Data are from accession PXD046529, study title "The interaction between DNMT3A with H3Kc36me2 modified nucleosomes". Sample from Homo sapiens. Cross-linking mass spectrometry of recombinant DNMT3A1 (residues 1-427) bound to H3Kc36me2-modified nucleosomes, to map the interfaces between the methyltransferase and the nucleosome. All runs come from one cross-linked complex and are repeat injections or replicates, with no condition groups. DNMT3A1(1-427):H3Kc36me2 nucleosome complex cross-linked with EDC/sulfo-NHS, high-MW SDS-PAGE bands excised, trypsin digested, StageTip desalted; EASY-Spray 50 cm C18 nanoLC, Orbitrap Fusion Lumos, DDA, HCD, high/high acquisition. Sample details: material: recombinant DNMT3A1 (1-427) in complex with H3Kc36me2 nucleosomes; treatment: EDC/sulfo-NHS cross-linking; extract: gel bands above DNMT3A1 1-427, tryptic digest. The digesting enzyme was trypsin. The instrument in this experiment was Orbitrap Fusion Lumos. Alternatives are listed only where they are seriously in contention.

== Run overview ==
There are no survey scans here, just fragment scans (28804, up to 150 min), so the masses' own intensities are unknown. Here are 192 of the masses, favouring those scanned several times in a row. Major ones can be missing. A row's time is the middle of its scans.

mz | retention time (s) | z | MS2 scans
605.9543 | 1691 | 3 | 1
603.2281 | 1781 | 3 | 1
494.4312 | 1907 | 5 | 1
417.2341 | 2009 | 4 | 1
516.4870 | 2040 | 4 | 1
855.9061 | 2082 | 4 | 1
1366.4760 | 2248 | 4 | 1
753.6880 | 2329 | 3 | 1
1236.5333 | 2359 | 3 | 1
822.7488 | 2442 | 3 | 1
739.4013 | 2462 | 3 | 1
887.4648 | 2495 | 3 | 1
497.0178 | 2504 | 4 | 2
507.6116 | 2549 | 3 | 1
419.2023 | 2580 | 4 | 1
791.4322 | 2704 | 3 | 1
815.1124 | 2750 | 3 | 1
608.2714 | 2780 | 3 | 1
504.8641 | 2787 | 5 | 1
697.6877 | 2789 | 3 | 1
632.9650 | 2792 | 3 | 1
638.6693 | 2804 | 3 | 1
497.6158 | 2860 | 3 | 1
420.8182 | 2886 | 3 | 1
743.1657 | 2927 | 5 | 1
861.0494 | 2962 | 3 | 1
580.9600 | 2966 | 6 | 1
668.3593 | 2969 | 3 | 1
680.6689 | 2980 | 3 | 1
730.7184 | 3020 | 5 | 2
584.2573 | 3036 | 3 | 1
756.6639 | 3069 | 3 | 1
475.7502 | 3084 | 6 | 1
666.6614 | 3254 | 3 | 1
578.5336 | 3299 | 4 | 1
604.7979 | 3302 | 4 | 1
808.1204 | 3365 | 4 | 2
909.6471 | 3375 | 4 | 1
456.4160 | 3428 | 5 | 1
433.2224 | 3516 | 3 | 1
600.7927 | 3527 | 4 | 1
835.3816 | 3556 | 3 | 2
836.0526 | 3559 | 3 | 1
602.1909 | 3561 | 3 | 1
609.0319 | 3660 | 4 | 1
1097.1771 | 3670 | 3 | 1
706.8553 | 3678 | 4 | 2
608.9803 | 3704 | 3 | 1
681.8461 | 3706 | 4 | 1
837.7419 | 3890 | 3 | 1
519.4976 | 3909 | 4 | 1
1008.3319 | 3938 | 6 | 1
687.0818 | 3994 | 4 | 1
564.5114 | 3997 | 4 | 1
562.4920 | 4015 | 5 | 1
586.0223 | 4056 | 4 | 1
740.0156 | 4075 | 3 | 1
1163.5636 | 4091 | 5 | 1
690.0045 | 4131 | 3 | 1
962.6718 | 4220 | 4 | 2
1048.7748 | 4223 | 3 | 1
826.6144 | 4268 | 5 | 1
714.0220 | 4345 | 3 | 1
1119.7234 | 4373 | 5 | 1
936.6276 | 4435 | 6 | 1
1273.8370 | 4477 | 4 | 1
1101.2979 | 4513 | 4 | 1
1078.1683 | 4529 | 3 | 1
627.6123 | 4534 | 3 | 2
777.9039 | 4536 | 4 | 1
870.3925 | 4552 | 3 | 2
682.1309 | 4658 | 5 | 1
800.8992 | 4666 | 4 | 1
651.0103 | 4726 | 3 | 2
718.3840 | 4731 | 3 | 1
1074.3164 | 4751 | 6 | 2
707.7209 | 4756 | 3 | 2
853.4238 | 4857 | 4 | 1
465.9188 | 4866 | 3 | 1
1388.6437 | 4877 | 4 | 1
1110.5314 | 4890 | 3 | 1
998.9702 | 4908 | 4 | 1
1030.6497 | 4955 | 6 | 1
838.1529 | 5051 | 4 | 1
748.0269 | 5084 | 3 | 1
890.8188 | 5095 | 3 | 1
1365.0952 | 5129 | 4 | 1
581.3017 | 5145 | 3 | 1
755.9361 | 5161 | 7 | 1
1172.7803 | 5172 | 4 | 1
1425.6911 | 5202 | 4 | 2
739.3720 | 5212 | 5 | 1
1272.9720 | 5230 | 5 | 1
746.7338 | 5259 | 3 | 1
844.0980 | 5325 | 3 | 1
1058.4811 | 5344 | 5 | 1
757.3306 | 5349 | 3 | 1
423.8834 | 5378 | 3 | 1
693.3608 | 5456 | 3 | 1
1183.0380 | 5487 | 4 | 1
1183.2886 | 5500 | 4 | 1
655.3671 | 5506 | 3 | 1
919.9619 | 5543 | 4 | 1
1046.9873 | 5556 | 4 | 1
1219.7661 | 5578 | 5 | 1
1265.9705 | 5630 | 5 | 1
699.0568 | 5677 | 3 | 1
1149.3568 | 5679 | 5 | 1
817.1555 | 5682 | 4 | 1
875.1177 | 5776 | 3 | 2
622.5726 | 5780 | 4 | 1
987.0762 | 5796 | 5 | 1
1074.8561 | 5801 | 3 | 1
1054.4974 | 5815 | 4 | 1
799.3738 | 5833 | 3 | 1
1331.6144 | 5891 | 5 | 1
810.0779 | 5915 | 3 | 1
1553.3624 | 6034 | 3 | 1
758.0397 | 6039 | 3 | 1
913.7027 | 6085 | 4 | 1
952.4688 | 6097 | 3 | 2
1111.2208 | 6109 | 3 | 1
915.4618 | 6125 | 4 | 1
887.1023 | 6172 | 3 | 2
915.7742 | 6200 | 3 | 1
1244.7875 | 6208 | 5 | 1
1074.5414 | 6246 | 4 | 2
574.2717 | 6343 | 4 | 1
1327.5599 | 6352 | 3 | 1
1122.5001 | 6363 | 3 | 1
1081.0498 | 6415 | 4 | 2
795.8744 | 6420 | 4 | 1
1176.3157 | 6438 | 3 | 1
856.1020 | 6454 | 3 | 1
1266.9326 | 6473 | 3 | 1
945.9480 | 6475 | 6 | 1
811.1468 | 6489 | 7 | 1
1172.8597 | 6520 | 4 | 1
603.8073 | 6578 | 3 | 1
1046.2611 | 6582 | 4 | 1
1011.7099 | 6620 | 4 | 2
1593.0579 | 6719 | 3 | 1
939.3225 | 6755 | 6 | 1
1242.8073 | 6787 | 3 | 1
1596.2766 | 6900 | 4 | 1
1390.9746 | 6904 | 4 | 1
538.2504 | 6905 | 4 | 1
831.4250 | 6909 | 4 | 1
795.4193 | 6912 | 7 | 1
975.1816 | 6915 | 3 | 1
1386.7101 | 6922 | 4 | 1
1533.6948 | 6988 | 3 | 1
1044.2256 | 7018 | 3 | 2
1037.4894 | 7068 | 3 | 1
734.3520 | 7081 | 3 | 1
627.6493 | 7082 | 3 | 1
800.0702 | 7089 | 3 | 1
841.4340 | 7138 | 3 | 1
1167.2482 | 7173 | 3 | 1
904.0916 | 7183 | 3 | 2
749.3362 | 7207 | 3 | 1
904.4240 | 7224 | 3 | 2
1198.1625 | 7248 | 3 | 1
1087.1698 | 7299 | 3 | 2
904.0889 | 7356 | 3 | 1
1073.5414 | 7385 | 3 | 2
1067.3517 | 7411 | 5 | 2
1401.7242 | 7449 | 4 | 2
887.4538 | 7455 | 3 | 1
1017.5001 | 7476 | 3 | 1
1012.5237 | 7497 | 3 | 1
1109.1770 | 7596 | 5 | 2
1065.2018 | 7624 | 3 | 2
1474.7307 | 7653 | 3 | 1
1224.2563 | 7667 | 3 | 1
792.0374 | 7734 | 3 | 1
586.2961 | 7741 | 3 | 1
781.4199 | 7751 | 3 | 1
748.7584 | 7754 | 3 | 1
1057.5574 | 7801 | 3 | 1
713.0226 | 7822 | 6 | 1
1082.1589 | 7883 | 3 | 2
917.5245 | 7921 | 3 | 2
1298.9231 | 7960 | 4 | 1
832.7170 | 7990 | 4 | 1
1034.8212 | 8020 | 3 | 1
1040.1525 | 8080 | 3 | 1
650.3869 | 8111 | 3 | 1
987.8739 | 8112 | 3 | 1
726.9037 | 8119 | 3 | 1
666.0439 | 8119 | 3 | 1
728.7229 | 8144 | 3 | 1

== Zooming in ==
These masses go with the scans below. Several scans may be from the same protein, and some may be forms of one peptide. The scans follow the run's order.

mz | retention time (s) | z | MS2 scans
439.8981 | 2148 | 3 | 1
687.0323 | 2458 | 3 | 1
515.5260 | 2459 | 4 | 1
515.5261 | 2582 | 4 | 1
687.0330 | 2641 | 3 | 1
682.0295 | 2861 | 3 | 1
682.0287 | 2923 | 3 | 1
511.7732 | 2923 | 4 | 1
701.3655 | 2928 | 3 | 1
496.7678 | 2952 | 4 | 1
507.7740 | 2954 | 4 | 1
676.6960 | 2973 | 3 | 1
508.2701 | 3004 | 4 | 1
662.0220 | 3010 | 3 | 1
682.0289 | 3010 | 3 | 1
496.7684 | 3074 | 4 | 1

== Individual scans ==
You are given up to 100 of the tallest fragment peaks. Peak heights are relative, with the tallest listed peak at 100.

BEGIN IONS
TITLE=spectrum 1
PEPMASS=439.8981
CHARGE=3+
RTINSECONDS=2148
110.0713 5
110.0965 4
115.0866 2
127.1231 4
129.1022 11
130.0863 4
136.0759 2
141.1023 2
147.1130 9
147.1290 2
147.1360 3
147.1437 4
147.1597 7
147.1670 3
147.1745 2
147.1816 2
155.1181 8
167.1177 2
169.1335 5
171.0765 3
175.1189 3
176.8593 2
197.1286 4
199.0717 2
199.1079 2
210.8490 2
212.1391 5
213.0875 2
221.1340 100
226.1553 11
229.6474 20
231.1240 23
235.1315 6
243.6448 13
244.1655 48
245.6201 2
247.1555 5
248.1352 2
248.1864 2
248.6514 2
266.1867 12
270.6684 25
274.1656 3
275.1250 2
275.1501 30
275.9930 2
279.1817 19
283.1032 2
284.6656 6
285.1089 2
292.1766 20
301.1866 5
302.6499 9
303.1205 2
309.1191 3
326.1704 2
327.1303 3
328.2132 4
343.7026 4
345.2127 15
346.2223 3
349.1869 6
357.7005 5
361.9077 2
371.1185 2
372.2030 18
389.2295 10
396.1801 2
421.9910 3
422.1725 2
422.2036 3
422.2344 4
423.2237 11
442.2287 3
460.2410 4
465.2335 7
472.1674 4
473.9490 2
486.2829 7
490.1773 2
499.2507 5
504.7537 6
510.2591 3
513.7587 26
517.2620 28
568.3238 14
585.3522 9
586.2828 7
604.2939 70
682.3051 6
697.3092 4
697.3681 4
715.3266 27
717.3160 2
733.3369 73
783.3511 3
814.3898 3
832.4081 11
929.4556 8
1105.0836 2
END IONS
Peptide matches:
#1 [Delta:H(2)C(2)]-KHPPVESGDTPK (prob. 85%)
#2 none of these (prob. 15%)
Source protein: DNA (cytosine-5)-methyltransferase 3A (DNMT3A, Q9Y6K1)
Identified fragments: 147.1130 = y1, 244.1655 = y2, 345.2127 = y3, 460.2410 = y4, 517.2620 = y5, 604.2939 = y6, 302.6499 = y6++, 733.3369 = y7, 832.4081 = y8, 929.4556 = y9, 465.2335 = y9++, 513.7587 = y10++, 155.1181 = b1, 292.1766 = b2, 389.2295 = b3, 486.2829 = b4, 243.6448 = b4++, 585.3522 = b5, 357.7005 = b6++, 129.1022 = y1-H2O, 130.0863 = y1-NH3, 226.1553 = y2-H2O, 442.2287 = y4-H2O, 499.2507 = y5-H2O, 715.3266 = y7-H2O, 814.3898 = y8-H2O, 504.7537 = y10-H2O++, 274.1656 = b2-H2O, 275.1501 = b2-NH3, 372.2030 = b3-NH3, 235.1315 = b4-NH3++, 568.3238 = b5-NH3, 284.6656 = b5-NH3++, 697.3681 = b6-NH3, 349.1869 = b6-NH3++, 127.1231 = a1, 169.1335 = internal PV-CO, 197.1286 = internal PV, 199.1079 = internal TP, 326.1704 = internal PVE, 423.2237 = internal PPVE, 510.2591 = internal PPVES, 110.0713 = imm(H)

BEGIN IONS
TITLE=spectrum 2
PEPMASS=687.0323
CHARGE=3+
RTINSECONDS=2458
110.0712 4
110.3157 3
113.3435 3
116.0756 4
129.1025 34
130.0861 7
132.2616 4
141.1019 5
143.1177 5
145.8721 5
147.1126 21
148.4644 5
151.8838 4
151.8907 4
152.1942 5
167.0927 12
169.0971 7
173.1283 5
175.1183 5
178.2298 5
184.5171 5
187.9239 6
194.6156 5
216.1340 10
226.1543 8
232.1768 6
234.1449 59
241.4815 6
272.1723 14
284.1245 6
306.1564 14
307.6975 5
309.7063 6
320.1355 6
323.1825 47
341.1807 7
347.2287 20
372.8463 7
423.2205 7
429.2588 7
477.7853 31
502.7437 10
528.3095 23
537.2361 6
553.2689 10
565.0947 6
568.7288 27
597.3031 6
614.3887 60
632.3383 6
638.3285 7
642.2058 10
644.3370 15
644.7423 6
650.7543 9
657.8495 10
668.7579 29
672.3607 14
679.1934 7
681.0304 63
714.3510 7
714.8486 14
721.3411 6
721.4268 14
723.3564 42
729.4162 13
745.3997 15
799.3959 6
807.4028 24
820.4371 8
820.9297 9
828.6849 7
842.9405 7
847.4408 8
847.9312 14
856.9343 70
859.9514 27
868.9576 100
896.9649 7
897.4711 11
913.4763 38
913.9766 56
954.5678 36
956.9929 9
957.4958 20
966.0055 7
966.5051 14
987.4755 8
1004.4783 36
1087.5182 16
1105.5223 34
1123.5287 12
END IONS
Peptide matches:
#1 KH[Carbamidomethyl]PPVESGDTPKDPAVISK (prob. 55%)
#2 K[Carbamidomethyl]HPPVESGDTPKDPAVISK (prob. 30%)
#3 [Carbamidomethyl]-KHPPVESGDTPKDPAVISK (prob. 5%)
Localization is not certain.
Source protein: DNA (cytosine-5)-methyltransferase 3A (DNMT3A, Q9Y6K1)
Identified fragments, assuming the first: 147.1126 = y1, 234.1449 = y2, 347.2287 = y3, 614.3887 = y6, 307.6975 = y6++, 729.4162 = y7, 429.2588 = y8++, 954.5678 = y9, 477.7853 = y9++, 528.3095 = y10++, 657.8495 = y13++, 820.4371 = y16++, 868.9576 = y17++, 966.0055 = y18++, 644.3370 = y18+++, 323.1825 = b2, 745.3997 = b6, 1004.4783 = b9, 502.7437 = b9++, 1105.5223 = b10, 553.2689 = b10++, 723.3564 = b13++, 807.4028 = b15++, 856.9343 = b16++, 913.4763 = b17++, 956.9929 = b18++, 129.1025 = y1-H2O, 130.0861 = y1-NH3, 216.1340 = y2-H2O, 859.9514 = y17-H2O++, 306.1564 = b2-NH3, 1087.5182 = b10-H2O, 714.3510 = b13-H2O++, 714.8486 = b13-NH3++, 847.9312 = b16-H2O++, 681.0304 = parent-H2O+++, 141.1019 = internal PA-CO, 169.0971 = internal PA, 226.1543 = internal PK, 284.1245 = internal DPA, 341.1807 = internal PKD, 110.0712 = imm(H), 913.9766 = b17++ isotope, 957.4958 = b18++ isotope, 966.5051 = y18++ isotope

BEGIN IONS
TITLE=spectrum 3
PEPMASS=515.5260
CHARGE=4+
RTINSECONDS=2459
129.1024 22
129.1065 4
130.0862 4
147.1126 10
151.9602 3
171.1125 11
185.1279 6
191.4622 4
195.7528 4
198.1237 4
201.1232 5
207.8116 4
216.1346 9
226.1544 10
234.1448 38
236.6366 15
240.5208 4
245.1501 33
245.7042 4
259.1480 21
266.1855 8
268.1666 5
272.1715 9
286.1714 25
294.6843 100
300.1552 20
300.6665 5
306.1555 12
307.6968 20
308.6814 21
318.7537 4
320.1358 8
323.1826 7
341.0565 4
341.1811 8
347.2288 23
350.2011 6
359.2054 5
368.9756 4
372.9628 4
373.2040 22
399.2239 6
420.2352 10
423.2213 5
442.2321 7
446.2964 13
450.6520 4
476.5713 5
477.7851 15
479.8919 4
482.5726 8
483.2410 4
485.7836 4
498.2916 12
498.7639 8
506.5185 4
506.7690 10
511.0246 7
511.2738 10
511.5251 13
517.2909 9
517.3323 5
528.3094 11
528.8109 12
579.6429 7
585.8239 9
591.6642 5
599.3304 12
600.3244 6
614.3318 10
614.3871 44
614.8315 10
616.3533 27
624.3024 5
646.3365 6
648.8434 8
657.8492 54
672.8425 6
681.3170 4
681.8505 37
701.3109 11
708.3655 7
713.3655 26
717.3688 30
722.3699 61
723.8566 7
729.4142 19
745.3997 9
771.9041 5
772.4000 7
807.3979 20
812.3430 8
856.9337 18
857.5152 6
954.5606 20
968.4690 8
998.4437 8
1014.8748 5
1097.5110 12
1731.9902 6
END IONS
Peptide matches:
#1 [Carbamidomethyl]-KHPPVESGDTPKDPAVISK (prob. 35%)
#2 KH[Carbamidomethyl]PPVESGDTPKDPAVISK (prob. 20%)
#3 K[Carbamidomethyl]HPPVESGDTPKDPAVISK (prob. 20%)
#4 none of these (prob. 25%)
Localization is not certain.
Source protein: DNA (cytosine-5)-methyltransferase 3A (DNMT3A, Q9Y6K1), if the peptide is right
Identified fragments, assuming the first: 147.1126 = y1, 234.1448 = y2, 347.2288 = y3, 446.2964 = y4, 517.3323 = y5, 614.3871 = y6, 307.6968 = y6++, 729.4142 = y7, 857.5152 = y8, 954.5606 = y9, 477.7851 = y9++, 528.3094 = y10++, 585.8239 = y11++, 614.3318 = y12++, 657.8492 = y13++, 722.3699 = y14++, 771.9041 = y15++, 579.6429 = y17+++, 323.1826 = b2, 420.2352 = b3, 517.2909 = b4, 259.1480 = b4++, 616.3533 = b5, 308.6814 = b5++, 745.3997 = b6, 373.2040 = b6++, 482.5726 = b13+++, 807.3979 = b15++, 856.9337 = b16++, 129.1024 = y1-H2O, 130.0862 = y1-NH3, 216.1346 = y2-H2O, 648.8434 = y13-H2O++, 713.3655 = y14-H2O++, 306.1555 = b2-NH3, 599.3304 = b5-NH3, 511.0246 = parent-H2O++++, 511.2738 = parent-NH3++++, 171.1125 = internal AV, 201.1232 = internal IS, 226.1544 = internal PK, 268.1666 = internal PAV, 341.1811 = internal PKD, 423.2213 = internal PPVE, 442.2321 = internal DTPK, 511.5251 = parent-NH3++++ isotope, 528.8109 = y10++ isotope, 614.8315 = y12++ isotope, 772.4000 = y15++ isotope

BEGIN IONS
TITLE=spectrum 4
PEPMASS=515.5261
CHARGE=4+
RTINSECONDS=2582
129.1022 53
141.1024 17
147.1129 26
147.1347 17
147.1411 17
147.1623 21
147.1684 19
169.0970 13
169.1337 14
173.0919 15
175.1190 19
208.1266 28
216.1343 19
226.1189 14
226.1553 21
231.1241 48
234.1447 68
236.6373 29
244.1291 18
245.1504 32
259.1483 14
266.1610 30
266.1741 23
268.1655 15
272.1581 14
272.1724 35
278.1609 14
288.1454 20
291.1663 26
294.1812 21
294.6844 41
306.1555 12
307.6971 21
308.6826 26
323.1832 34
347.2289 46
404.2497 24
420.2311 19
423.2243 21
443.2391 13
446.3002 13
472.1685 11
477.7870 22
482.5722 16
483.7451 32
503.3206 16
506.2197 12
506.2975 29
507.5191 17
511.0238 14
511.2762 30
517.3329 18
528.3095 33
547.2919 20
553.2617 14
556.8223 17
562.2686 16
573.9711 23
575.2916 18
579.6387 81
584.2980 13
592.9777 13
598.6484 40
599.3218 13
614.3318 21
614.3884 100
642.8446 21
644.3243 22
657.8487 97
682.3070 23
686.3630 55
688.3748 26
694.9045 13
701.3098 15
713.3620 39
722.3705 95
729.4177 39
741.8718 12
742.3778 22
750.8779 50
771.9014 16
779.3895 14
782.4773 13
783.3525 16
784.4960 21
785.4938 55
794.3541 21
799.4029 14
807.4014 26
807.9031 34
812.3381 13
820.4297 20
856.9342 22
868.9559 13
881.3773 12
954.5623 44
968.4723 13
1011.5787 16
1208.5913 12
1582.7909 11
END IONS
Peptide matches:
#1 [Carbamidomethyl]-KHPPVESGDTPKDPAVISK (prob. 30%)
#2 K[Carbamidomethyl]HPPVESGDTPKDPAVISK (prob. 25%)
#3 KH[Carbamidomethyl]PPVESGDTPKDPAVISK (prob. 20%)
#4 none of these (prob. 25%)
Localization is not certain.
Source protein: DNA (cytosine-5)-methyltransferase 3A (DNMT3A, Q9Y6K1), if the peptide is right
Identified fragments, assuming the first: 147.1129 = y1, 234.1447 = y2, 347.2289 = y3, 446.3002 = y4, 517.3329 = y5, 614.3884 = y6, 307.6971 = y6++, 729.4177 = y7, 954.5623 = y9, 477.7870 = y9++, 528.3095 = y10++, 614.3318 = y12++, 657.8487 = y13++, 722.3705 = y14++, 771.9014 = y15++, 820.4297 = y16++, 547.2919 = y16+++, 868.9559 = y17++, 579.6387 = y17+++, 323.1832 = b2, 420.2311 = b3, 259.1483 = b4++, 308.6826 = b5++, 553.2617 = b10++, 482.5722 = b13+++, 807.4014 = b15++, 856.9342 = b16++, 129.1022 = y1-H2O, 216.1343 = y2-H2O, 713.3620 = y14-H2O++, 306.1555 = b2-NH3, 511.0238 = parent-H2O++++, 141.1024 = internal PA-CO, 169.0970 = internal PA, 226.1553 = internal PK, 244.1291 = internal KD, 268.1655 = internal PAV, 294.1812 = internal PPV, 423.2243 = internal PPVE, 511.2762 = parent-H2O++++ isotope, 807.9031 = b15++ isotope

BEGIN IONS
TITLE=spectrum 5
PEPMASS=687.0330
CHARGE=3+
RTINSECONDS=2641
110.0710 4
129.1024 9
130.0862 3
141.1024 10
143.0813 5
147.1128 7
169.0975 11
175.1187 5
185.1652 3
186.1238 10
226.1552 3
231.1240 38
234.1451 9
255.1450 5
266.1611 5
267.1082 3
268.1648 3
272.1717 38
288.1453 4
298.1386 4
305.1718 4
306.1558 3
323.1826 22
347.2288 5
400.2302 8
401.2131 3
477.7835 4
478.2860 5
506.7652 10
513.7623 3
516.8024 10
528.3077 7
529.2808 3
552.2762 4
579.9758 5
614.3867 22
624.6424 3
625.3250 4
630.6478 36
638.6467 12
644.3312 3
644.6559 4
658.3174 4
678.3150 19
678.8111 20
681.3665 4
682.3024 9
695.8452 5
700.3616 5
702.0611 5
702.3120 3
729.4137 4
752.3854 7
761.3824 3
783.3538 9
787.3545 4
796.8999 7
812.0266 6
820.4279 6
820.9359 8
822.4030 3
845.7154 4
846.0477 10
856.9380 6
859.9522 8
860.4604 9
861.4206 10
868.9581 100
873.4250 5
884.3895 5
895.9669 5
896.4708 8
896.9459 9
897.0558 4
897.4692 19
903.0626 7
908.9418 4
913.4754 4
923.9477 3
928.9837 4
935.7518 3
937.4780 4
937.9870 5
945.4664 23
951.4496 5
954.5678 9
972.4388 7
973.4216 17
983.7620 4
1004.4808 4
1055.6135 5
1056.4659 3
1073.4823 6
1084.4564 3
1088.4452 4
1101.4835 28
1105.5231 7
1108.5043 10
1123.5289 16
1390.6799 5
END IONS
Peptide matches:
#1 K[Carbamidomethyl]HPPVESGDTPKDPAVISK (prob. 80%)
#2 [Carbamidomethyl]-KHPPVESGDTPKDPAVISK (prob. 5%)
Localization is not certain.
Source protein: DNA (cytosine-5)-methyltransferase 3A (DNMT3A, Q9Y6K1)
Identified fragments, assuming the first: 147.1128 = y1, 234.1451 = y2, 347.2288 = y3, 614.3867 = y6, 729.4137 = y7, 954.5678 = y9, 477.7835 = y9++, 1055.6135 = y10, 528.3077 = y10++, 820.4279 = y16++, 868.9581 = y17++, 937.4780 = y18++, 625.3250 = y18+++, 323.1826 = b2, 1004.4808 = b9, 1105.5231 = b10, 856.9380 = b16++, 913.4754 = b17++, 129.1024 = y1-H2O, 130.0862 = y1-NH3, 859.9522 = y17-H2O++, 305.1718 = b2-H2O, 306.1558 = b2-NH3, 268.1648 = internal PAV, 110.0710 = imm(H), 820.9359 = y16++ isotope, 860.4604 = y17-H2O++ isotope, 937.9870 = y18++ isotope

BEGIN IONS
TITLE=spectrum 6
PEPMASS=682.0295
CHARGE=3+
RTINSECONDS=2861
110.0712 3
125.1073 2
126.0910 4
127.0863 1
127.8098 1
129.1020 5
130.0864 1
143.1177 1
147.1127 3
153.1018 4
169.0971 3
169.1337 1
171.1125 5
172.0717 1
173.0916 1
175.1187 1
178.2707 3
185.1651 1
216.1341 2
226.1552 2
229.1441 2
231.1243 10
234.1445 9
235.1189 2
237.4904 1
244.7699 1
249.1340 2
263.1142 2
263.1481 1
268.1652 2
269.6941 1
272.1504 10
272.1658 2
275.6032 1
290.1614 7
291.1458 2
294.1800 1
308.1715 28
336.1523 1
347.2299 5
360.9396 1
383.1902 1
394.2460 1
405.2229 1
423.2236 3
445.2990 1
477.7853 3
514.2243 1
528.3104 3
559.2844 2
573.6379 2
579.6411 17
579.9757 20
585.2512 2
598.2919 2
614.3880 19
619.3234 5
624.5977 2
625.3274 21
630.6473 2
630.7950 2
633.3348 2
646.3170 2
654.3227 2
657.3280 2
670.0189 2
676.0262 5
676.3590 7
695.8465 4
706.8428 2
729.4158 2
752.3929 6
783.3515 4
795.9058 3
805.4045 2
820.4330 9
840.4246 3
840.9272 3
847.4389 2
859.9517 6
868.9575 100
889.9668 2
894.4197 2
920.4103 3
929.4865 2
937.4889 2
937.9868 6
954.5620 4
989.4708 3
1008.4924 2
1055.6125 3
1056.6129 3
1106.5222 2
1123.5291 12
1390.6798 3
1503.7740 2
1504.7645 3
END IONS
Peptide matches:
#1 K[Acetyl]HPPVESGDTPKDPAVISK (prob. 60%)
#2 [Acetyl]-KHPPVESGDTPKDPAVISK (prob. 25%)
Localization is not certain.
Source protein: DNA (cytosine-5)-methyltransferase 3A (DNMT3A, Q9Y6K1)
Identified fragments, assuming the first: 147.1127 = y1, 234.1445 = y2, 347.2299 = y3, 614.3880 = y6, 729.4158 = y7, 954.5620 = y9, 477.7853 = y9++, 1055.6125 = y10, 528.3104 = y10++, 820.4330 = y16++, 868.9575 = y17++, 579.6411 = y17+++, 937.4889 = y18++, 625.3274 = y18+++, 308.1715 = b2, 405.2229 = b3, 989.4708 = b9, 129.1020 = y1-H2O, 130.0864 = y1-NH3, 216.1341 = y2-H2O, 859.9517 = y17-H2O++, 290.1614 = b2-H2O, 291.1458 = b2-NH3, 706.8428 = b13-H2O++, 840.4246 = b16-H2O++, 143.1177 = a1, 676.0262 = parent-H2O+++, 676.3590 = parent-NH3+++, 169.0971 = internal PA, 171.1125 = internal AV, 226.1552 = internal PK, 235.1189 = internal HP, 268.1652 = internal PAV, 294.1800 = internal PPV, 383.1902 = internal DPAV, 423.2236 = internal PPVE, 585.2512 = internal PVESGD, 110.0712 = imm(H), 126.0910 = imm(K(ac)-NH3), 579.9757 = y17+++ isotope, 840.9272 = b16-H2O++ isotope, 1056.6129 = y10 isotope

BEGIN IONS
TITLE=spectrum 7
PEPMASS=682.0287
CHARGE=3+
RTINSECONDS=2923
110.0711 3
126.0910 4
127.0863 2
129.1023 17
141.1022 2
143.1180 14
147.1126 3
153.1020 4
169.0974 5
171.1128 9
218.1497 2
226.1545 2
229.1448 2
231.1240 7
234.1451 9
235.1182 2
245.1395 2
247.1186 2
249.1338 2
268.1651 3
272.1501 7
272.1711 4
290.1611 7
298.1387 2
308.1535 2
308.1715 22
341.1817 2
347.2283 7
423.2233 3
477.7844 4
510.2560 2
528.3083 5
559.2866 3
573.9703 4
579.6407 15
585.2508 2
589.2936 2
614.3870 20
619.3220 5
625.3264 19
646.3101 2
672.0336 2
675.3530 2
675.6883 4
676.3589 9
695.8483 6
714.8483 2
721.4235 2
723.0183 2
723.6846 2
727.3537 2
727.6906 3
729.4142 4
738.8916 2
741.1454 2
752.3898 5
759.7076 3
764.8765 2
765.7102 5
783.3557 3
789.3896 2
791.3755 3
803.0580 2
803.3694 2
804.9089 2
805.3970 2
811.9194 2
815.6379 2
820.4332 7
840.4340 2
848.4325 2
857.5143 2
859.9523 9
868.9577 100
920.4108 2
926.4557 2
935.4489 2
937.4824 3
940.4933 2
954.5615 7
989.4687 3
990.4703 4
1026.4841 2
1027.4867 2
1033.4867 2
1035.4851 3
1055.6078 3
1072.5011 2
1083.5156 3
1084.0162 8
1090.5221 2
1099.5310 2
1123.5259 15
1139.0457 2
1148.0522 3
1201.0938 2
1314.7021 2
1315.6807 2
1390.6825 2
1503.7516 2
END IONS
Peptide matches:
#1 K[Acetyl]HPPVESGDTPKDPAVISK (prob. 70%)
#2 [Acetyl]-KHPPVESGDTPKDPAVISK (prob. 15%)
Localization is not certain.
Source protein: DNA (cytosine-5)-methyltransferase 3A (DNMT3A, Q9Y6K1)
Identified fragments, assuming the first: 147.1126 = y1, 234.1451 = y2, 347.2283 = y3, 614.3870 = y6, 729.4142 = y7, 857.5143 = y8, 954.5615 = y9, 477.7844 = y9++, 1055.6078 = y10, 528.3083 = y10++, 820.4332 = y16++, 868.9577 = y17++, 579.6407 = y17+++, 937.4824 = y18++, 625.3264 = y18+++, 308.1715 = b2, 989.4687 = b9, 1090.5221 = b10, 129.1023 = y1-H2O, 811.9194 = y16-NH3++, 859.9523 = y17-H2O++, 290.1611 = b2-H2O, 1072.5011 = b10-H2O, 791.3755 = b15-NH3++, 143.1180 = a1, 676.3589 = parent-NH3+++, 141.1022 = internal PA-CO, 169.0974 = internal PA, 171.1128 = internal AV, 226.1545 = internal PK, 235.1182 = internal HP, 268.1651 = internal PAV, 341.1817 = internal PKD, 423.2233 = internal PPVE, 510.2560 = internal PPVES, 585.2508 = internal PVESGD, 110.0711 = imm(H), 126.0910 = imm(K(ac)-NH3)

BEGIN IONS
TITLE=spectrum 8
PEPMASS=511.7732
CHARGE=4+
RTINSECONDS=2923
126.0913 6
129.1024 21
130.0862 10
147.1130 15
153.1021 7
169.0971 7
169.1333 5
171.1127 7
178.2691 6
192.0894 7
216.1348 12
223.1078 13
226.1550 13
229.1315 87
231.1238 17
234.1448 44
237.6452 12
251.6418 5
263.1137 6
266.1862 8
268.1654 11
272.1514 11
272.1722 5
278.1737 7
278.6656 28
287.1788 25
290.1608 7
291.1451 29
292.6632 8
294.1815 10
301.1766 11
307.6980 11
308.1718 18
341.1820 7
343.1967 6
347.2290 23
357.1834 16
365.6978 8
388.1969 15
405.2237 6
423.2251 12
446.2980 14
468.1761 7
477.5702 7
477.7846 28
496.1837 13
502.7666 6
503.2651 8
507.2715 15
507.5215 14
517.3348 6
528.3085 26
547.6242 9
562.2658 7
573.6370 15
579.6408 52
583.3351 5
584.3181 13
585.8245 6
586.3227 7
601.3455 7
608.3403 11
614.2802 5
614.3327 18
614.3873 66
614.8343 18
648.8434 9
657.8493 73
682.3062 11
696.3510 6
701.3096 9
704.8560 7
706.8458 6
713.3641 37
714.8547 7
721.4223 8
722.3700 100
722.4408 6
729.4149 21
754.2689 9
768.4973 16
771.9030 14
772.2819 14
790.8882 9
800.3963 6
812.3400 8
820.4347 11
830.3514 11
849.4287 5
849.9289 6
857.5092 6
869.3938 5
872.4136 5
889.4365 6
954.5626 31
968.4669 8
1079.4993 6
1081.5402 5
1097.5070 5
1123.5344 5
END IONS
Peptide matches:
#1 [Acetyl]-KHPPVESGDTPKDPAVISK (prob. 80%)
#2 K[Acetyl]HPPVESGDTPKDPAVISK (prob. 10%)
Localization is not certain.
Source protein: DNA (cytosine-5)-methyltransferase 3A (DNMT3A, Q9Y6K1)
Identified fragments, assuming the first: 147.1130 = y1, 234.1448 = y2, 347.2290 = y3, 446.2980 = y4, 517.3348 = y5, 614.3873 = y6, 307.6980 = y6++, 729.4149 = y7, 857.5092 = y8, 954.5626 = y9, 477.7846 = y9++, 528.3085 = y10++, 585.8245 = y11++, 614.3327 = y12++, 657.8493 = y13++, 722.3700 = y14++, 771.9030 = y15++, 820.4347 = y16++, 579.6408 = y17+++, 171.1127 = b1, 308.1718 = b2, 405.2237 = b3, 251.6418 = b4++, 601.3455 = b5, 301.1766 = b5++, 365.6978 = b6++, 477.5702 = b13+++, 849.4287 = b16++, 129.1024 = y1-H2O, 130.0862 = y1-NH3, 216.1348 = y2-H2O, 648.8434 = y13-H2O++, 290.1608 = b2-H2O, 291.1451 = b2-NH3, 388.1969 = b3-NH3, 583.3351 = b5-H2O, 584.3181 = b5-NH3, 292.6632 = b5-NH3++, 713.3641 = b6-NH3, 357.1834 = b6-NH3++, 800.3963 = b7-NH3, 706.8458 = b13-H2O++, 790.8882 = b15-H2O++, 507.2715 = parent-H2O++++, 507.5215 = parent-NH3++++, 169.0971 = internal PA, 226.1550 = internal PK, 268.1654 = internal PAV, 294.1815 = internal PPV, 341.1820 = internal PKD, 423.2251 = internal PPVE, 608.3403 = internal PKDPAV, 586.3227 = y11++ isotope, 614.8343 = y12++ isotope, 849.9289 = b16++ isotope

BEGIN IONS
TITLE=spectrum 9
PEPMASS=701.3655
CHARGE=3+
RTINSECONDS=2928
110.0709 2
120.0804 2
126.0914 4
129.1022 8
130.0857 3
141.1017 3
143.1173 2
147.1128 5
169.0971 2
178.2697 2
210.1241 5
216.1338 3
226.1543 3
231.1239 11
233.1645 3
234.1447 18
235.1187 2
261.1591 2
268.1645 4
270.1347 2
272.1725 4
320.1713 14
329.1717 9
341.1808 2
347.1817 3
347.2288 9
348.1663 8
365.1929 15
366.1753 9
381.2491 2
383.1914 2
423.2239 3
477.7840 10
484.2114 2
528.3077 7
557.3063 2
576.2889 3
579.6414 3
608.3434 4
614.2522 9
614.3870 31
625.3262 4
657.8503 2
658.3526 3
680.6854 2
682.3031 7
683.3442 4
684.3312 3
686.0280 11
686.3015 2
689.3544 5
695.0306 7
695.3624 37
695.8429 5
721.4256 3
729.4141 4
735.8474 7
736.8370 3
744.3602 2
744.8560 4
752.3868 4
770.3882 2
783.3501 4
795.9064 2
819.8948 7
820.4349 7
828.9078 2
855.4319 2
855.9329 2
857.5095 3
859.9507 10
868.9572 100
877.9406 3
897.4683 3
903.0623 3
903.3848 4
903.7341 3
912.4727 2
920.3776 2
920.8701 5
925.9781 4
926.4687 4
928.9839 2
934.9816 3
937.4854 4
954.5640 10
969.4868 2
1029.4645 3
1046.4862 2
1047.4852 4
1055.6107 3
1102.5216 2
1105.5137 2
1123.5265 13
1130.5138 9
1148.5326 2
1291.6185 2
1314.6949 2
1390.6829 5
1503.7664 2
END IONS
Peptide matches:
#1 K[Succinyl]HPPVESGDTPKDPAVISK (prob. 90%)
Source protein: DNA (cytosine-5)-methyltransferase 3A (DNMT3A, Q9Y6K1)
Identified fragments: 147.1128 = y1, 234.1447 = y2, 347.2288 = y3, 614.3870 = y6, 729.4141 = y7, 857.5095 = y8, 954.5640 = y9, 477.7840 = y9++, 1055.6107 = y10, 528.3077 = y10++, 1314.6949 = y13, 657.8503 = y13++, 820.4349 = y16++, 868.9572 = y17++, 579.6414 = y17+++, 937.4854 = y18++, 625.3262 = y18+++, 366.1753 = b2, 1047.4852 = b9, 1148.5326 = b10, 744.8560 = b13++, 934.9816 = b17++, 129.1022 = y1-H2O, 130.0857 = y1-NH3, 216.1338 = y2-H2O, 859.9507 = y17-H2O++, 928.9839 = y18-NH3++, 348.1663 = b2-H2O, 770.3882 = b6-H2O, 1029.4645 = b9-H2O, 1130.5138 = b10-H2O, 735.8474 = b13-H2O++, 819.8948 = b15-H2O++, 925.9781 = b17-H2O++, 926.4687 = b17-NH3++, 969.4868 = b18-H2O++, 695.3624 = parent-H2O+++, 141.1017 = internal PA-CO, 169.0971 = internal PA, 226.1543 = internal PK, 235.1187 = internal HP, 268.1645 = internal PAV, 341.1808 = internal PKD, 381.2491 = internal PAVI, 383.1914 = internal DPAV, 423.2239 = internal PPVE, 608.3434 = internal PKDPAV, 110.0709 = imm(H), 658.3526 = y13++ isotope

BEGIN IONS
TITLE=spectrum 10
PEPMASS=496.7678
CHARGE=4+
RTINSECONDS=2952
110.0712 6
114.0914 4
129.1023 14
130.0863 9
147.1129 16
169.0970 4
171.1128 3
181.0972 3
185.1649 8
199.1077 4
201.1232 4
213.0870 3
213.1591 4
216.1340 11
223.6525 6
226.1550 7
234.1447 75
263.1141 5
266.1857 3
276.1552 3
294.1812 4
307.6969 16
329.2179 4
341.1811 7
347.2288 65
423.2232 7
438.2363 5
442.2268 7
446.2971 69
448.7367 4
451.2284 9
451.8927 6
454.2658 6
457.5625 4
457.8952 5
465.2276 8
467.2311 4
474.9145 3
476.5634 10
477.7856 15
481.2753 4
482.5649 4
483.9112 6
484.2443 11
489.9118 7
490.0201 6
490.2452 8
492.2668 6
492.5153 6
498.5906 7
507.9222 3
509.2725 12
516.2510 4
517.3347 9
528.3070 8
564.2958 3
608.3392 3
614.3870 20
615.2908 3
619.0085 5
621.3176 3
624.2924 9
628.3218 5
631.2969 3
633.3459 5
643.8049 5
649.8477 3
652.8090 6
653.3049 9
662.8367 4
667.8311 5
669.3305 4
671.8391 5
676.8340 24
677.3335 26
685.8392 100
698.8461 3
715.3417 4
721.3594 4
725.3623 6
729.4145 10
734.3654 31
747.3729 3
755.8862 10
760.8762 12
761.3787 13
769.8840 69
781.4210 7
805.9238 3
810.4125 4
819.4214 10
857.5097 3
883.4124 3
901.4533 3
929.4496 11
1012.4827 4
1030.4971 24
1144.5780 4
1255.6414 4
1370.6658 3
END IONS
Peptide matches:
#1 KHPPVE[Dehydrated]SGDTPKDPAVISK (prob. 30%)
#2 KHPPVESGD[Dehydrated]TPKDPAVISK (prob. 25%)
#3 KHPPVES[Dehydrated]GDTPKDPAVISK (prob. 25%)
#4 none of these (prob. 20%)
Localization is not certain.
Source protein: DNA (cytosine-5)-methyltransferase 3A (DNMT3A, Q9Y6K1)
Identified fragments, assuming the first: 147.1129 = y1, 234.1447 = y2, 347.2288 = y3, 446.2971 = y4, 223.6525 = y4++, 517.3347 = y5, 614.3870 = y6, 307.6969 = y6++, 729.4145 = y7, 857.5097 = y8, 477.7856 = y9++, 528.3070 = y10++, 929.4496 = b9, 465.2276 = b9++, 1030.4971 = b10, 1255.6414 = b12, 628.3218 = b12++, 1370.6658 = b13, 685.8392 = b13++, 457.5625 = b13+++, 734.3654 = b14++, 489.9118 = b14+++, 769.8840 = b15++, 819.4214 = b16++, 129.1023 = y1-H2O, 130.0863 = y1-NH3, 216.1340 = y2-H2O, 329.2179 = y3-H2O, 1012.4827 = b10-H2O, 676.8340 = b13-H2O++, 725.3623 = b14-H2O++, 760.8762 = b15-H2O++, 810.4125 = b16-H2O++, 901.4533 = a9, 492.2668 = parent-H2O++++, 492.5153 = parent-NH3++++, 169.0970 = internal PA, 171.1128 = internal AV, 181.0972 = internal TP-H2O, 185.1649 = internal VI-CO, 199.1077 = internal TP, 201.1232 = internal IS, 213.0870 = internal DP, 213.1591 = internal VI, 226.1550 = internal PK, 294.1812 = internal PPV, 341.1811 = internal PKD, 438.2363 = internal PKDP, 442.2268 = internal DTPK, 509.2725 = internal PKDPA, 608.3392 = internal PKDPAV, 110.0712 = imm(H), 457.8952 = b13+++ isotope, 490.2452 = b14+++ isotope, 677.3335 = b13-H2O++ isotope, 761.3787 = b15-H2O++ isotope

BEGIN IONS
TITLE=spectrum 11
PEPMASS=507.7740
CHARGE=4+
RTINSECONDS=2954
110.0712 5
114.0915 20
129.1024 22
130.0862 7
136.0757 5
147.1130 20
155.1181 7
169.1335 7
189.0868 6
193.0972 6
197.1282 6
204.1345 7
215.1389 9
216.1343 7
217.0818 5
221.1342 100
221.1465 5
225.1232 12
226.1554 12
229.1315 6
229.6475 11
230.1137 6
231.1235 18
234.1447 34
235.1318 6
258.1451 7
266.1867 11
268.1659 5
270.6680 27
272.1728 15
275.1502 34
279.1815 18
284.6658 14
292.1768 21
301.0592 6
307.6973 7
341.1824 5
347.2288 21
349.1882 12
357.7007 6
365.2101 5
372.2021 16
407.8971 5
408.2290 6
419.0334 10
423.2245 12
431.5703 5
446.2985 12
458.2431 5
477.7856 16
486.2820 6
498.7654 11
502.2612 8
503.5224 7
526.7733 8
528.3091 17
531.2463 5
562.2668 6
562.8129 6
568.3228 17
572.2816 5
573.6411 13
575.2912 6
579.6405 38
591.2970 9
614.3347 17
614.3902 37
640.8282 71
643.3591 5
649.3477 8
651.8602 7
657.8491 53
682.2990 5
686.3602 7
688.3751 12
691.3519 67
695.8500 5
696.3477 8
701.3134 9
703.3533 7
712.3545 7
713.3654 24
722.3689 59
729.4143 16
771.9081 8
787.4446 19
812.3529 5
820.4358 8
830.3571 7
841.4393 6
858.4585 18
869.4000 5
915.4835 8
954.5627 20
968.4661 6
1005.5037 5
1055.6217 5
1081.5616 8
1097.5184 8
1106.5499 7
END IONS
Against scan 1, the neutral mass is about 710.39 Da heavier. The peaks in common include that scan's b1, b2, b4, b6++ and y1. Moved by the same mass, divided by the ion's charge: that scan's y2 to 954.5627 (y9 here), y3 to 1055.6217 (y10 here), y6++ to 657.8491 (y13++ here), y9++ to 820.4358 (y16++ here).
Peptide matches:
#1 [Delta:H(2)C(2)]-KHPPVESGDTPKDPAVISK (prob. 80%)
#2 none of these (prob. 20%)
Source protein: DNA (cytosine-5)-methyltransferase 3A (DNMT3A, Q9Y6K1), if the peptide is right
Identified fragments: 147.1130 = y1, 234.1447 = y2, 347.2288 = y3, 446.2985 = y4, 614.3902 = y6, 307.6973 = y6++, 729.4143 = y7, 365.2101 = y7++, 954.5627 = y9, 477.7856 = y9++, 1055.6217 = y10, 528.3091 = y10++, 614.3347 = y12++, 657.8491 = y13++, 722.3689 = y14++, 771.9081 = y15++, 820.4358 = y16++, 579.6405 = y17+++, 155.1181 = b1, 292.1768 = b2, 486.2820 = b4, 357.7007 = b6++, 841.4393 = b16++, 129.1024 = y1-H2O, 130.0862 = y1-NH3, 216.1343 = y2-H2O, 215.1389 = y4-NH3++, 713.3654 = y14-H2O++, 275.1502 = b2-NH3, 372.2021 = b3-NH3, 235.1318 = b4-NH3++, 568.3228 = b5-NH3, 284.6658 = b5-NH3++, 349.1882 = b6-NH3++, 503.5224 = parent-NH3++++, 169.1335 = internal PV-CO, 189.0868 = internal ES-CO, 197.1282 = internal PV, 217.0818 = internal ES, 226.1554 = internal PK, 268.1659 = internal PAV, 341.1824 = internal PKD, 423.2245 = internal PPVE, 110.0712 = imm(H)

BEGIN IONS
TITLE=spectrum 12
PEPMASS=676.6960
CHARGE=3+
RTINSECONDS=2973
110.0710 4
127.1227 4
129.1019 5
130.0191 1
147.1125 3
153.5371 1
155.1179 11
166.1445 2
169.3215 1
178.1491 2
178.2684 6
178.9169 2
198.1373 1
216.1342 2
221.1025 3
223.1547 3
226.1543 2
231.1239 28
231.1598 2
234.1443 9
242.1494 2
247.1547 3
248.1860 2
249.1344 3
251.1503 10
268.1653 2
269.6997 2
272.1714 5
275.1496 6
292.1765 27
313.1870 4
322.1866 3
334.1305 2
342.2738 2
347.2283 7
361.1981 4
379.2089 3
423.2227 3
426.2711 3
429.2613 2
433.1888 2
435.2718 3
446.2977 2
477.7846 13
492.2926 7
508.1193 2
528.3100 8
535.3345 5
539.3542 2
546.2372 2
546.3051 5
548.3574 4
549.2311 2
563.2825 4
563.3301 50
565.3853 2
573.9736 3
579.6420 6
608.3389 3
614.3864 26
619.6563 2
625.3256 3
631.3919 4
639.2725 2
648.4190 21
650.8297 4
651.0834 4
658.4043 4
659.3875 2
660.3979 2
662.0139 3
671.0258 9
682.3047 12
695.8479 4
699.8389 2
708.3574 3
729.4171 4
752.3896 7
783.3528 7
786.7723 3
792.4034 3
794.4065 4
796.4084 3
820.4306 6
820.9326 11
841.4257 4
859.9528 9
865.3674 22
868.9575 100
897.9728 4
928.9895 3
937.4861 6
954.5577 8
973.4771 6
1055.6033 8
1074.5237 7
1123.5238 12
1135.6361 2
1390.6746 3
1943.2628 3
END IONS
Compared with scan 1, the neutral mass is about 710.39 Da heavier. Recurring here: that scan's b1, b2 and y1. Moved by the same mass, divided by the ion's charge: that scan's y2 to 954.5577 (y9 here), y3 to 1055.6033 (y10 here), y9++ to 820.4306 (y16++ here), y10++ to 868.9575 (y17++ here).
Peptide matches:
#1 [Delta:H(2)C(2)]-KHPPVESGDTPKDPAVISK (prob. 70%)
#2 none of these (prob. 30%)
Source protein: DNA (cytosine-5)-methyltransferase 3A (DNMT3A, Q9Y6K1), if the peptide is right
Identified fragments: 147.1125 = y1, 234.1443 = y2, 347.2283 = y3, 446.2977 = y4, 614.3864 = y6, 729.4171 = y7, 429.2613 = y8++, 954.5577 = y9, 477.7846 = y9++, 1055.6033 = y10, 528.3100 = y10++, 820.4306 = y16++, 868.9575 = y17++, 579.6420 = y17+++, 937.4861 = y18++, 625.3256 = y18+++, 155.1179 = b1, 292.1765 = b2, 973.4771 = b9, 1074.5237 = b10, 841.4257 = b16++, 897.9728 = b17++, 129.1019 = y1-H2O, 216.1342 = y2-H2O, 859.9528 = y17-H2O++, 275.1496 = b2-NH3, 127.1227 = a1, 671.0258 = parent-NH3+++, 226.1543 = internal PK, 268.1653 = internal PAV, 423.2227 = internal PPVE, 608.3389 = internal PKDPAV, 110.0710 = imm(H), 820.9326 = y16++ isotope

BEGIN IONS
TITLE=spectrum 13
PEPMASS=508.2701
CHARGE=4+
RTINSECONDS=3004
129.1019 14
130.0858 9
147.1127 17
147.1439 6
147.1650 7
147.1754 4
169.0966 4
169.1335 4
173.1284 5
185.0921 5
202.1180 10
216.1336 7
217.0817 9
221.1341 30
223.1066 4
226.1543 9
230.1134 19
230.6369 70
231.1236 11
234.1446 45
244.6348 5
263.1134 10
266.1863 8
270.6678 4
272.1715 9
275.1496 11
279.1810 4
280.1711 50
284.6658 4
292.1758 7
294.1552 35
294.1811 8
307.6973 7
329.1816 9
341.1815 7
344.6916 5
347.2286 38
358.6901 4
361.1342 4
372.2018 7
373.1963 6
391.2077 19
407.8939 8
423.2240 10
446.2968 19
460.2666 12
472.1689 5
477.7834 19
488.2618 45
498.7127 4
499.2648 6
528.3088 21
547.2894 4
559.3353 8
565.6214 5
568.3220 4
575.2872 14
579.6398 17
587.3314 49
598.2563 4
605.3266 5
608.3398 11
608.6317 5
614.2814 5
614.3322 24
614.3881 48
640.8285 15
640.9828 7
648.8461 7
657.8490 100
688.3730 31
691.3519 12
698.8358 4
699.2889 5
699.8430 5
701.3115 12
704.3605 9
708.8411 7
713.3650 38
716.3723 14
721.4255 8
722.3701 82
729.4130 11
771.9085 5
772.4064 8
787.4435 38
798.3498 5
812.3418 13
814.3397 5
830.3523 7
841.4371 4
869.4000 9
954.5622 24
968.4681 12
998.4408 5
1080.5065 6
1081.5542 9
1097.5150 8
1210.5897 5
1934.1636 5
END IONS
Relative to scan 9, the neutral mass is about 72.02 Da lighter. The peaks in common include scan 9's y3, y6, y7, y9, y9++, y10++, y13++ and y17+++. Shifted by that mass, divided by the ion's charge: scan 9's b2 to 294.1552, b13++ to 708.8411.
Peptide matches:
#1 K[Formyl]HPPVESGDTPKDPAVISK (prob. 90%)
Source protein: DNA (cytosine-5)-methyltransferase 3A (DNMT3A, Q9Y6K1)
Identified fragments: 147.1127 = y1, 234.1446 = y2, 347.2286 = y3, 446.2968 = y4, 614.3881 = y6, 307.6973 = y6++, 729.4130 = y7, 954.5622 = y9, 477.7834 = y9++, 528.3088 = y10++, 614.3322 = y12++, 657.8490 = y13++, 722.3701 = y14++, 771.9085 = y15++, 547.2894 = y16+++, 579.6398 = y17+++, 294.1552 = b2, 391.2077 = b3, 488.2618 = b4, 244.6348 = b4++, 587.3314 = b5, 716.3723 = b6, 358.6901 = b6++, 708.8411 = b13++, 130.0858 = y1-NH3, 216.1336 = y2-H2O, 605.3266 = y12-H2O++, 648.8461 = y13-H2O++, 713.3650 = y14-H2O++, 373.1963 = b3-H2O, 699.8430 = b13-H2O++, 129.1019 = a1, 460.2666 = a4, 559.3353 = a5, 688.3730 = a6, 169.0966 = internal PA, 217.0817 = internal ES, 226.1543 = internal PK, 294.1811 = internal PPV, 341.1815 = internal PKD, 361.1342 = internal SGDT, 423.2240 = internal PPVE, 608.3398 = internal PKDPAV, 772.4064 = y15++ isotope

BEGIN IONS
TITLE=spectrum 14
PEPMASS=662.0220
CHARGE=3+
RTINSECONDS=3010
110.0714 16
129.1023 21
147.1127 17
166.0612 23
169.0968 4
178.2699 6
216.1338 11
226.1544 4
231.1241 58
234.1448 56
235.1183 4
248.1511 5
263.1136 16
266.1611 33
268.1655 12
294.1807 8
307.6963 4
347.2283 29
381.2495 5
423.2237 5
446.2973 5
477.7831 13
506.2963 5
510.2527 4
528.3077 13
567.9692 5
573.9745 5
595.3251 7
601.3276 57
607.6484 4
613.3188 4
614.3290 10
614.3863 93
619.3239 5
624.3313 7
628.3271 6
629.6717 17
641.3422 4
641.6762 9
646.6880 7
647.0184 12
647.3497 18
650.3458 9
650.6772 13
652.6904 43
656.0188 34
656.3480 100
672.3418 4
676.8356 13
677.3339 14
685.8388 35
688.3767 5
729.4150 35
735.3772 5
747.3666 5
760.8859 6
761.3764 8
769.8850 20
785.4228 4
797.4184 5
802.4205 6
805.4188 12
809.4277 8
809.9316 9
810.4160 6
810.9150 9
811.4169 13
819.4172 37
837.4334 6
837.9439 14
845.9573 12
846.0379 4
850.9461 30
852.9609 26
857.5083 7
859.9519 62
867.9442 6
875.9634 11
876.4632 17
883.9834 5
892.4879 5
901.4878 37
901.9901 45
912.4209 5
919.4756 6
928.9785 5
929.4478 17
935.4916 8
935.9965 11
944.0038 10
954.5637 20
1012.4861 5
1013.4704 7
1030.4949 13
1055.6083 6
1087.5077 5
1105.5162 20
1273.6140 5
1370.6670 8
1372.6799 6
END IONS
Against scan 13, the neutral mass is about 46.01 Da lighter. The peaks in common include that scan's y4, y6, y6++, y7, y9, y9++, y10++ and y12++. Moved by the same mass, divided by the ion's charge: scan 13's b13++ to 685.8388.
Peptide matches:
#1 KHPPVES[Dehydrated]GDTPKDPAVISK (prob. 70%)
#2 KHPPVESGD[Dehydrated]TPKDPAVISK (prob. 10%)
#3 KHPPVE[Dehydrated]SGDTPKDPAVISK (prob. 5%)
Localization is not certain.
Source protein: DNA (cytosine-5)-methyltransferase 3A (DNMT3A, Q9Y6K1)
Identified fragments, assuming the first: 147.1127 = y1, 234.1448 = y2, 347.2283 = y3, 446.2973 = y4, 614.3863 = y6, 307.6963 = y6++, 729.4150 = y7, 857.5083 = y8, 954.5637 = y9, 477.7831 = y9++, 1055.6083 = y10, 528.3077 = y10++, 614.3290 = y12++, 811.4169 = y16++, 859.9519 = y17++, 266.1611 = b2, 688.3767 = b6, 929.4478 = b9, 1030.4949 = b10, 628.3271 = b12++, 1370.6670 = b13, 685.8388 = b13++, 769.8850 = b15++, 819.4172 = b16++, 875.9634 = b17++, 919.4756 = b18++, 129.1023 = y1-H2O, 216.1338 = y2-H2O, 802.4205 = y16-H2O++, 850.9461 = y17-H2O++, 248.1511 = b2-H2O, 912.4209 = b9-NH3, 1012.4861 = b10-H2O, 1013.4704 = b10-NH3, 619.3239 = b12-H2O++, 676.8356 = b13-H2O++, 761.3764 = b15-NH3++, 810.4160 = b16-H2O++, 656.0188 = parent-H2O+++, 656.3480 = parent-NH3+++, 169.0968 = internal PA, 226.1544 = internal PK, 235.1183 = internal HP, 268.1655 = internal PAV, 294.1807 = internal PPV, 381.2495 = internal PAVI, 423.2237 = internal PPVE, 110.0714 = imm(H), 677.3339 = b13-H2O++ isotope, 810.9150 = b16-H2O++ isotope, 876.4632 = b17++ isotope

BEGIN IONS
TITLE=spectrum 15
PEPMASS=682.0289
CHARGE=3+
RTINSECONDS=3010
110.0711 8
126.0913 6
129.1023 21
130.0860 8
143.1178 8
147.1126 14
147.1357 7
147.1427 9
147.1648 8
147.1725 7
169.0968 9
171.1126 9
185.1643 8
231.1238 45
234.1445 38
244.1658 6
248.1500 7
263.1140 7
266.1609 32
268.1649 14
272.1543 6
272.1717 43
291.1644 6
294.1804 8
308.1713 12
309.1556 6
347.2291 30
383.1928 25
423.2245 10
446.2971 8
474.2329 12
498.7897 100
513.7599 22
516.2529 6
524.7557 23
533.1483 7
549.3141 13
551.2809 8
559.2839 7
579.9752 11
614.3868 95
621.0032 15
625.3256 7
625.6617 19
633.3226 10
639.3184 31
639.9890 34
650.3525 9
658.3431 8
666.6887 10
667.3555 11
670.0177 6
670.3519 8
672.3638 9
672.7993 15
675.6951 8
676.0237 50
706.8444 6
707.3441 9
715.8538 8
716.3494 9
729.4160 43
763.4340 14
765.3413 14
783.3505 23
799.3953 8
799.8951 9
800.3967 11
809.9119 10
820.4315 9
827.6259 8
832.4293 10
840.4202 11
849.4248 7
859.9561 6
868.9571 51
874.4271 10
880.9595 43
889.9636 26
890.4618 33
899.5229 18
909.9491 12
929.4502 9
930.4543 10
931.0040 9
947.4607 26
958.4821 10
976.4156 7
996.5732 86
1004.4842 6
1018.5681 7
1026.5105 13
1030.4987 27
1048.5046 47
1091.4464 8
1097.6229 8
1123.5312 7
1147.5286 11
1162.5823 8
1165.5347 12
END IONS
Compared with scan 13, this peptide measures about 14.01 Da heavier. Recurring here: that scan's y1, y2, y3, y4, y6 and y7. Shifted by that mass, divided by the ion's charge: that scan's b13++ to 715.8538.
Peptide matches:
#1 KHPPVESGDTPK[Acetyl]DPAVISK (prob. 90%)
Source protein: DNA (cytosine-5)-methyltransferase 3A (DNMT3A, Q9Y6K1)
Identified fragments: 147.1126 = y1, 234.1445 = y2, 347.2291 = y3, 446.2971 = y4, 614.3868 = y6, 729.4160 = y7, 899.5229 = y8, 996.5732 = y9, 498.7897 = y9++, 1097.6229 = y10, 549.3141 = y10++, 889.9636 = y17++, 958.4821 = y18++, 266.1609 = b2, 832.4293 = b8, 947.4607 = b9, 474.2329 = b9++, 1048.5046 = b10, 524.7557 = b10++, 658.3431 = b12++, 715.8538 = b13++, 799.8951 = b15++, 849.4248 = b16++, 129.1023 = y1-H2O, 130.0860 = y1-NH3, 880.9595 = y17-H2O++, 248.1500 = b2-H2O, 929.4502 = b9-H2O, 1030.4987 = b10-H2O, 706.8444 = b13-H2O++, 840.4202 = b16-H2O++, 676.0237 = parent-H2O+++, 169.0968 = internal PA, 171.1126 = internal AV, 268.1649 = internal PK[Acetyl], 294.1804 = internal PPV, 383.1928 = internal PK[Acetyl]D, 423.2245 = internal PPVE, 551.2809 = internal PK[Acetyl]DPA, 650.3525 = internal PK[Acetyl]DPAV, 110.0711 = imm(H), 126.0913 = imm(K(ac)-NH3), 143.1178 = imm(K(ac)), 707.3441 = b13-H2O++ isotope, 716.3494 = b13++ isotope, 800.3967 = b15++ isotope, 890.4618 = y17++ isotope, 930.4543 = b9-H2O isotope

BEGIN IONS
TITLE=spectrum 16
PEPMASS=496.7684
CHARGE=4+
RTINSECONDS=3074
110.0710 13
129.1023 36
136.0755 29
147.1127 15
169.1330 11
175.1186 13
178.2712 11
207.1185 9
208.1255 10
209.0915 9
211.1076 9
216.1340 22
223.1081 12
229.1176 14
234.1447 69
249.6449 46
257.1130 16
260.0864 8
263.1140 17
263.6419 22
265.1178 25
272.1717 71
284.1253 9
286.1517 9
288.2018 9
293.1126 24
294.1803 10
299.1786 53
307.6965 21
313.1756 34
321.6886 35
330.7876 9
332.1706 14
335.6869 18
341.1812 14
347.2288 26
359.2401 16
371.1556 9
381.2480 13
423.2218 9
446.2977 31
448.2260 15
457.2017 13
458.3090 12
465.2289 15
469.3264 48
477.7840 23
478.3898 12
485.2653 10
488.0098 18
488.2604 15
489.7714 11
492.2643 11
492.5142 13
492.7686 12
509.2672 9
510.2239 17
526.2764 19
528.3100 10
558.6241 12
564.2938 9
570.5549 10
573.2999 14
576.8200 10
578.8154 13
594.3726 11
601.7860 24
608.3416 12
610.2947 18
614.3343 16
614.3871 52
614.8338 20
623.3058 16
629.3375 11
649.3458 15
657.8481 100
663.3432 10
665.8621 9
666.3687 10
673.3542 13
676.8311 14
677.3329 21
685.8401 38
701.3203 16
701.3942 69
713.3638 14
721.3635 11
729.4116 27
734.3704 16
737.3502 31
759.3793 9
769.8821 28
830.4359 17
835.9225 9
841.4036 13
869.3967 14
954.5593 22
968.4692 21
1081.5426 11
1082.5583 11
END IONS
Relative to scan 13, the neutral mass is about 46.01 Da lighter. The peaks in common include that scan's y6, y6++, y7, y9, y9++, y10++, y12++ and y13++. Shifted by that mass, divided by the ion's charge: scan 13's b6++ to 335.6869, b13++ to 685.8401.
Peptide matches:
#1 KHPPVE[Dehydrated]SGDTPKDPAVISK (prob. 90%)
Source protein: DNA (cytosine-5)-methyltransferase 3A (DNMT3A, Q9Y6K1)
Identified fragments: 147.1127 = y1, 234.1447 = y2, 347.2288 = y3, 446.2977 = y4, 614.3871 = y6, 307.6965 = y6++, 729.4116 = y7, 954.5593 = y9, 477.7840 = y9++, 528.3100 = y10++, 614.3343 = y12++, 657.8481 = y13++, 713.3638 = y14++, 335.6869 = b6++, 465.2289 = b9++, 685.8401 = b13++, 734.3704 = b14++, 769.8821 = b15++, 129.1023 = y1-H2O, 216.1340 = y2-H2O, 576.8200 = y11-H2O++, 676.8311 = b13-H2O++, 492.2643 = parent-H2O++++, 492.5142 = parent-NH3++++, 260.0864 = internal SGD, 284.1253 = internal DPA, 294.1803 = internal PPV, 332.1706 = internal HPP, 341.1812 = internal PKD, 371.1556 = internal GDTP, 381.2480 = internal PAVI, 608.3416 = internal PKDPAV, 110.0710 = imm(H), 492.7686 = parent-NH3++++ isotope, 614.8338 = y12++ isotope, 677.3329 = b13-H2O++ isotope

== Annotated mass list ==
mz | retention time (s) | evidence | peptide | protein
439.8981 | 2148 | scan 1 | [Delta:H(2)C(2)]-KHPPVESGDTPK | DNMT3A
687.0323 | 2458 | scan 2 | KH[Carbamidomethyl]PPVESGDTPKDPAVISK (site uncertain) | DNMT3A
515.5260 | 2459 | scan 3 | [Carbamidomethyl]-KHPPVESGDTPKDPAVISK (only a guess) | DNMT3A, if the peptide is right
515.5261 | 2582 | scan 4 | [Carbamidomethyl]-KHPPVESGDTPKDPAVISK (only a guess) | DNMT3A, if the peptide is right
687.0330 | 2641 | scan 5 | K[Carbamidomethyl]HPPVESGDTPKDPAVISK (site uncertain) | DNMT3A
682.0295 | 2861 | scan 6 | K[Acetyl]HPPVESGDTPKDPAVISK (site uncertain) | DNMT3A
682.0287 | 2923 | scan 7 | K[Acetyl]HPPVESGDTPKDPAVISK (site uncertain) | DNMT3A
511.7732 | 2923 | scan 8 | [Acetyl]-KHPPVESGDTPKDPAVISK (site uncertain) | DNMT3A
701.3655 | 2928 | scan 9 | K[Succinyl]HPPVESGDTPKDPAVISK | DNMT3A
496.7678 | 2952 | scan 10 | KHPPVE[Dehydrated]SGDTPKDPAVISK (site uncertain) | DNMT3A
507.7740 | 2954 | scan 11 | [Delta:H(2)C(2)]-KHPPVESGDTPKDPAVISK (uncertain) | DNMT3A, if the peptide is right
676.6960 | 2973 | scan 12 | [Delta:H(2)C(2)]-KHPPVESGDTPKDPAVISK (uncertain) | DNMT3A, if the peptide is right
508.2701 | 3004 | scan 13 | K[Formyl]HPPVESGDTPKDPAVISK | DNMT3A
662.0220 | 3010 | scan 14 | KHPPVES[Dehydrated]GDTPKDPAVISK (site uncertain) | DNMT3A
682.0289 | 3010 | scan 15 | KHPPVESGDTPK[Acetyl]DPAVISK | DNMT3A
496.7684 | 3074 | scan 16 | KHPPVE[Dehydrated]SGDTPKDPAVISK | DNMT3A

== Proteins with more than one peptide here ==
- Scans 1, 2, 5, 6, 7, 8, 9, 10, 13, 14, 15 and 16: 2 peptides of DNA (cytosine-5)-methyltransferase 3A (DNMT3A, Q9Y6K1). These scans cover residues 56-74 of its 912 residues. Scans 3, 4, 11 and 12 may belong here too.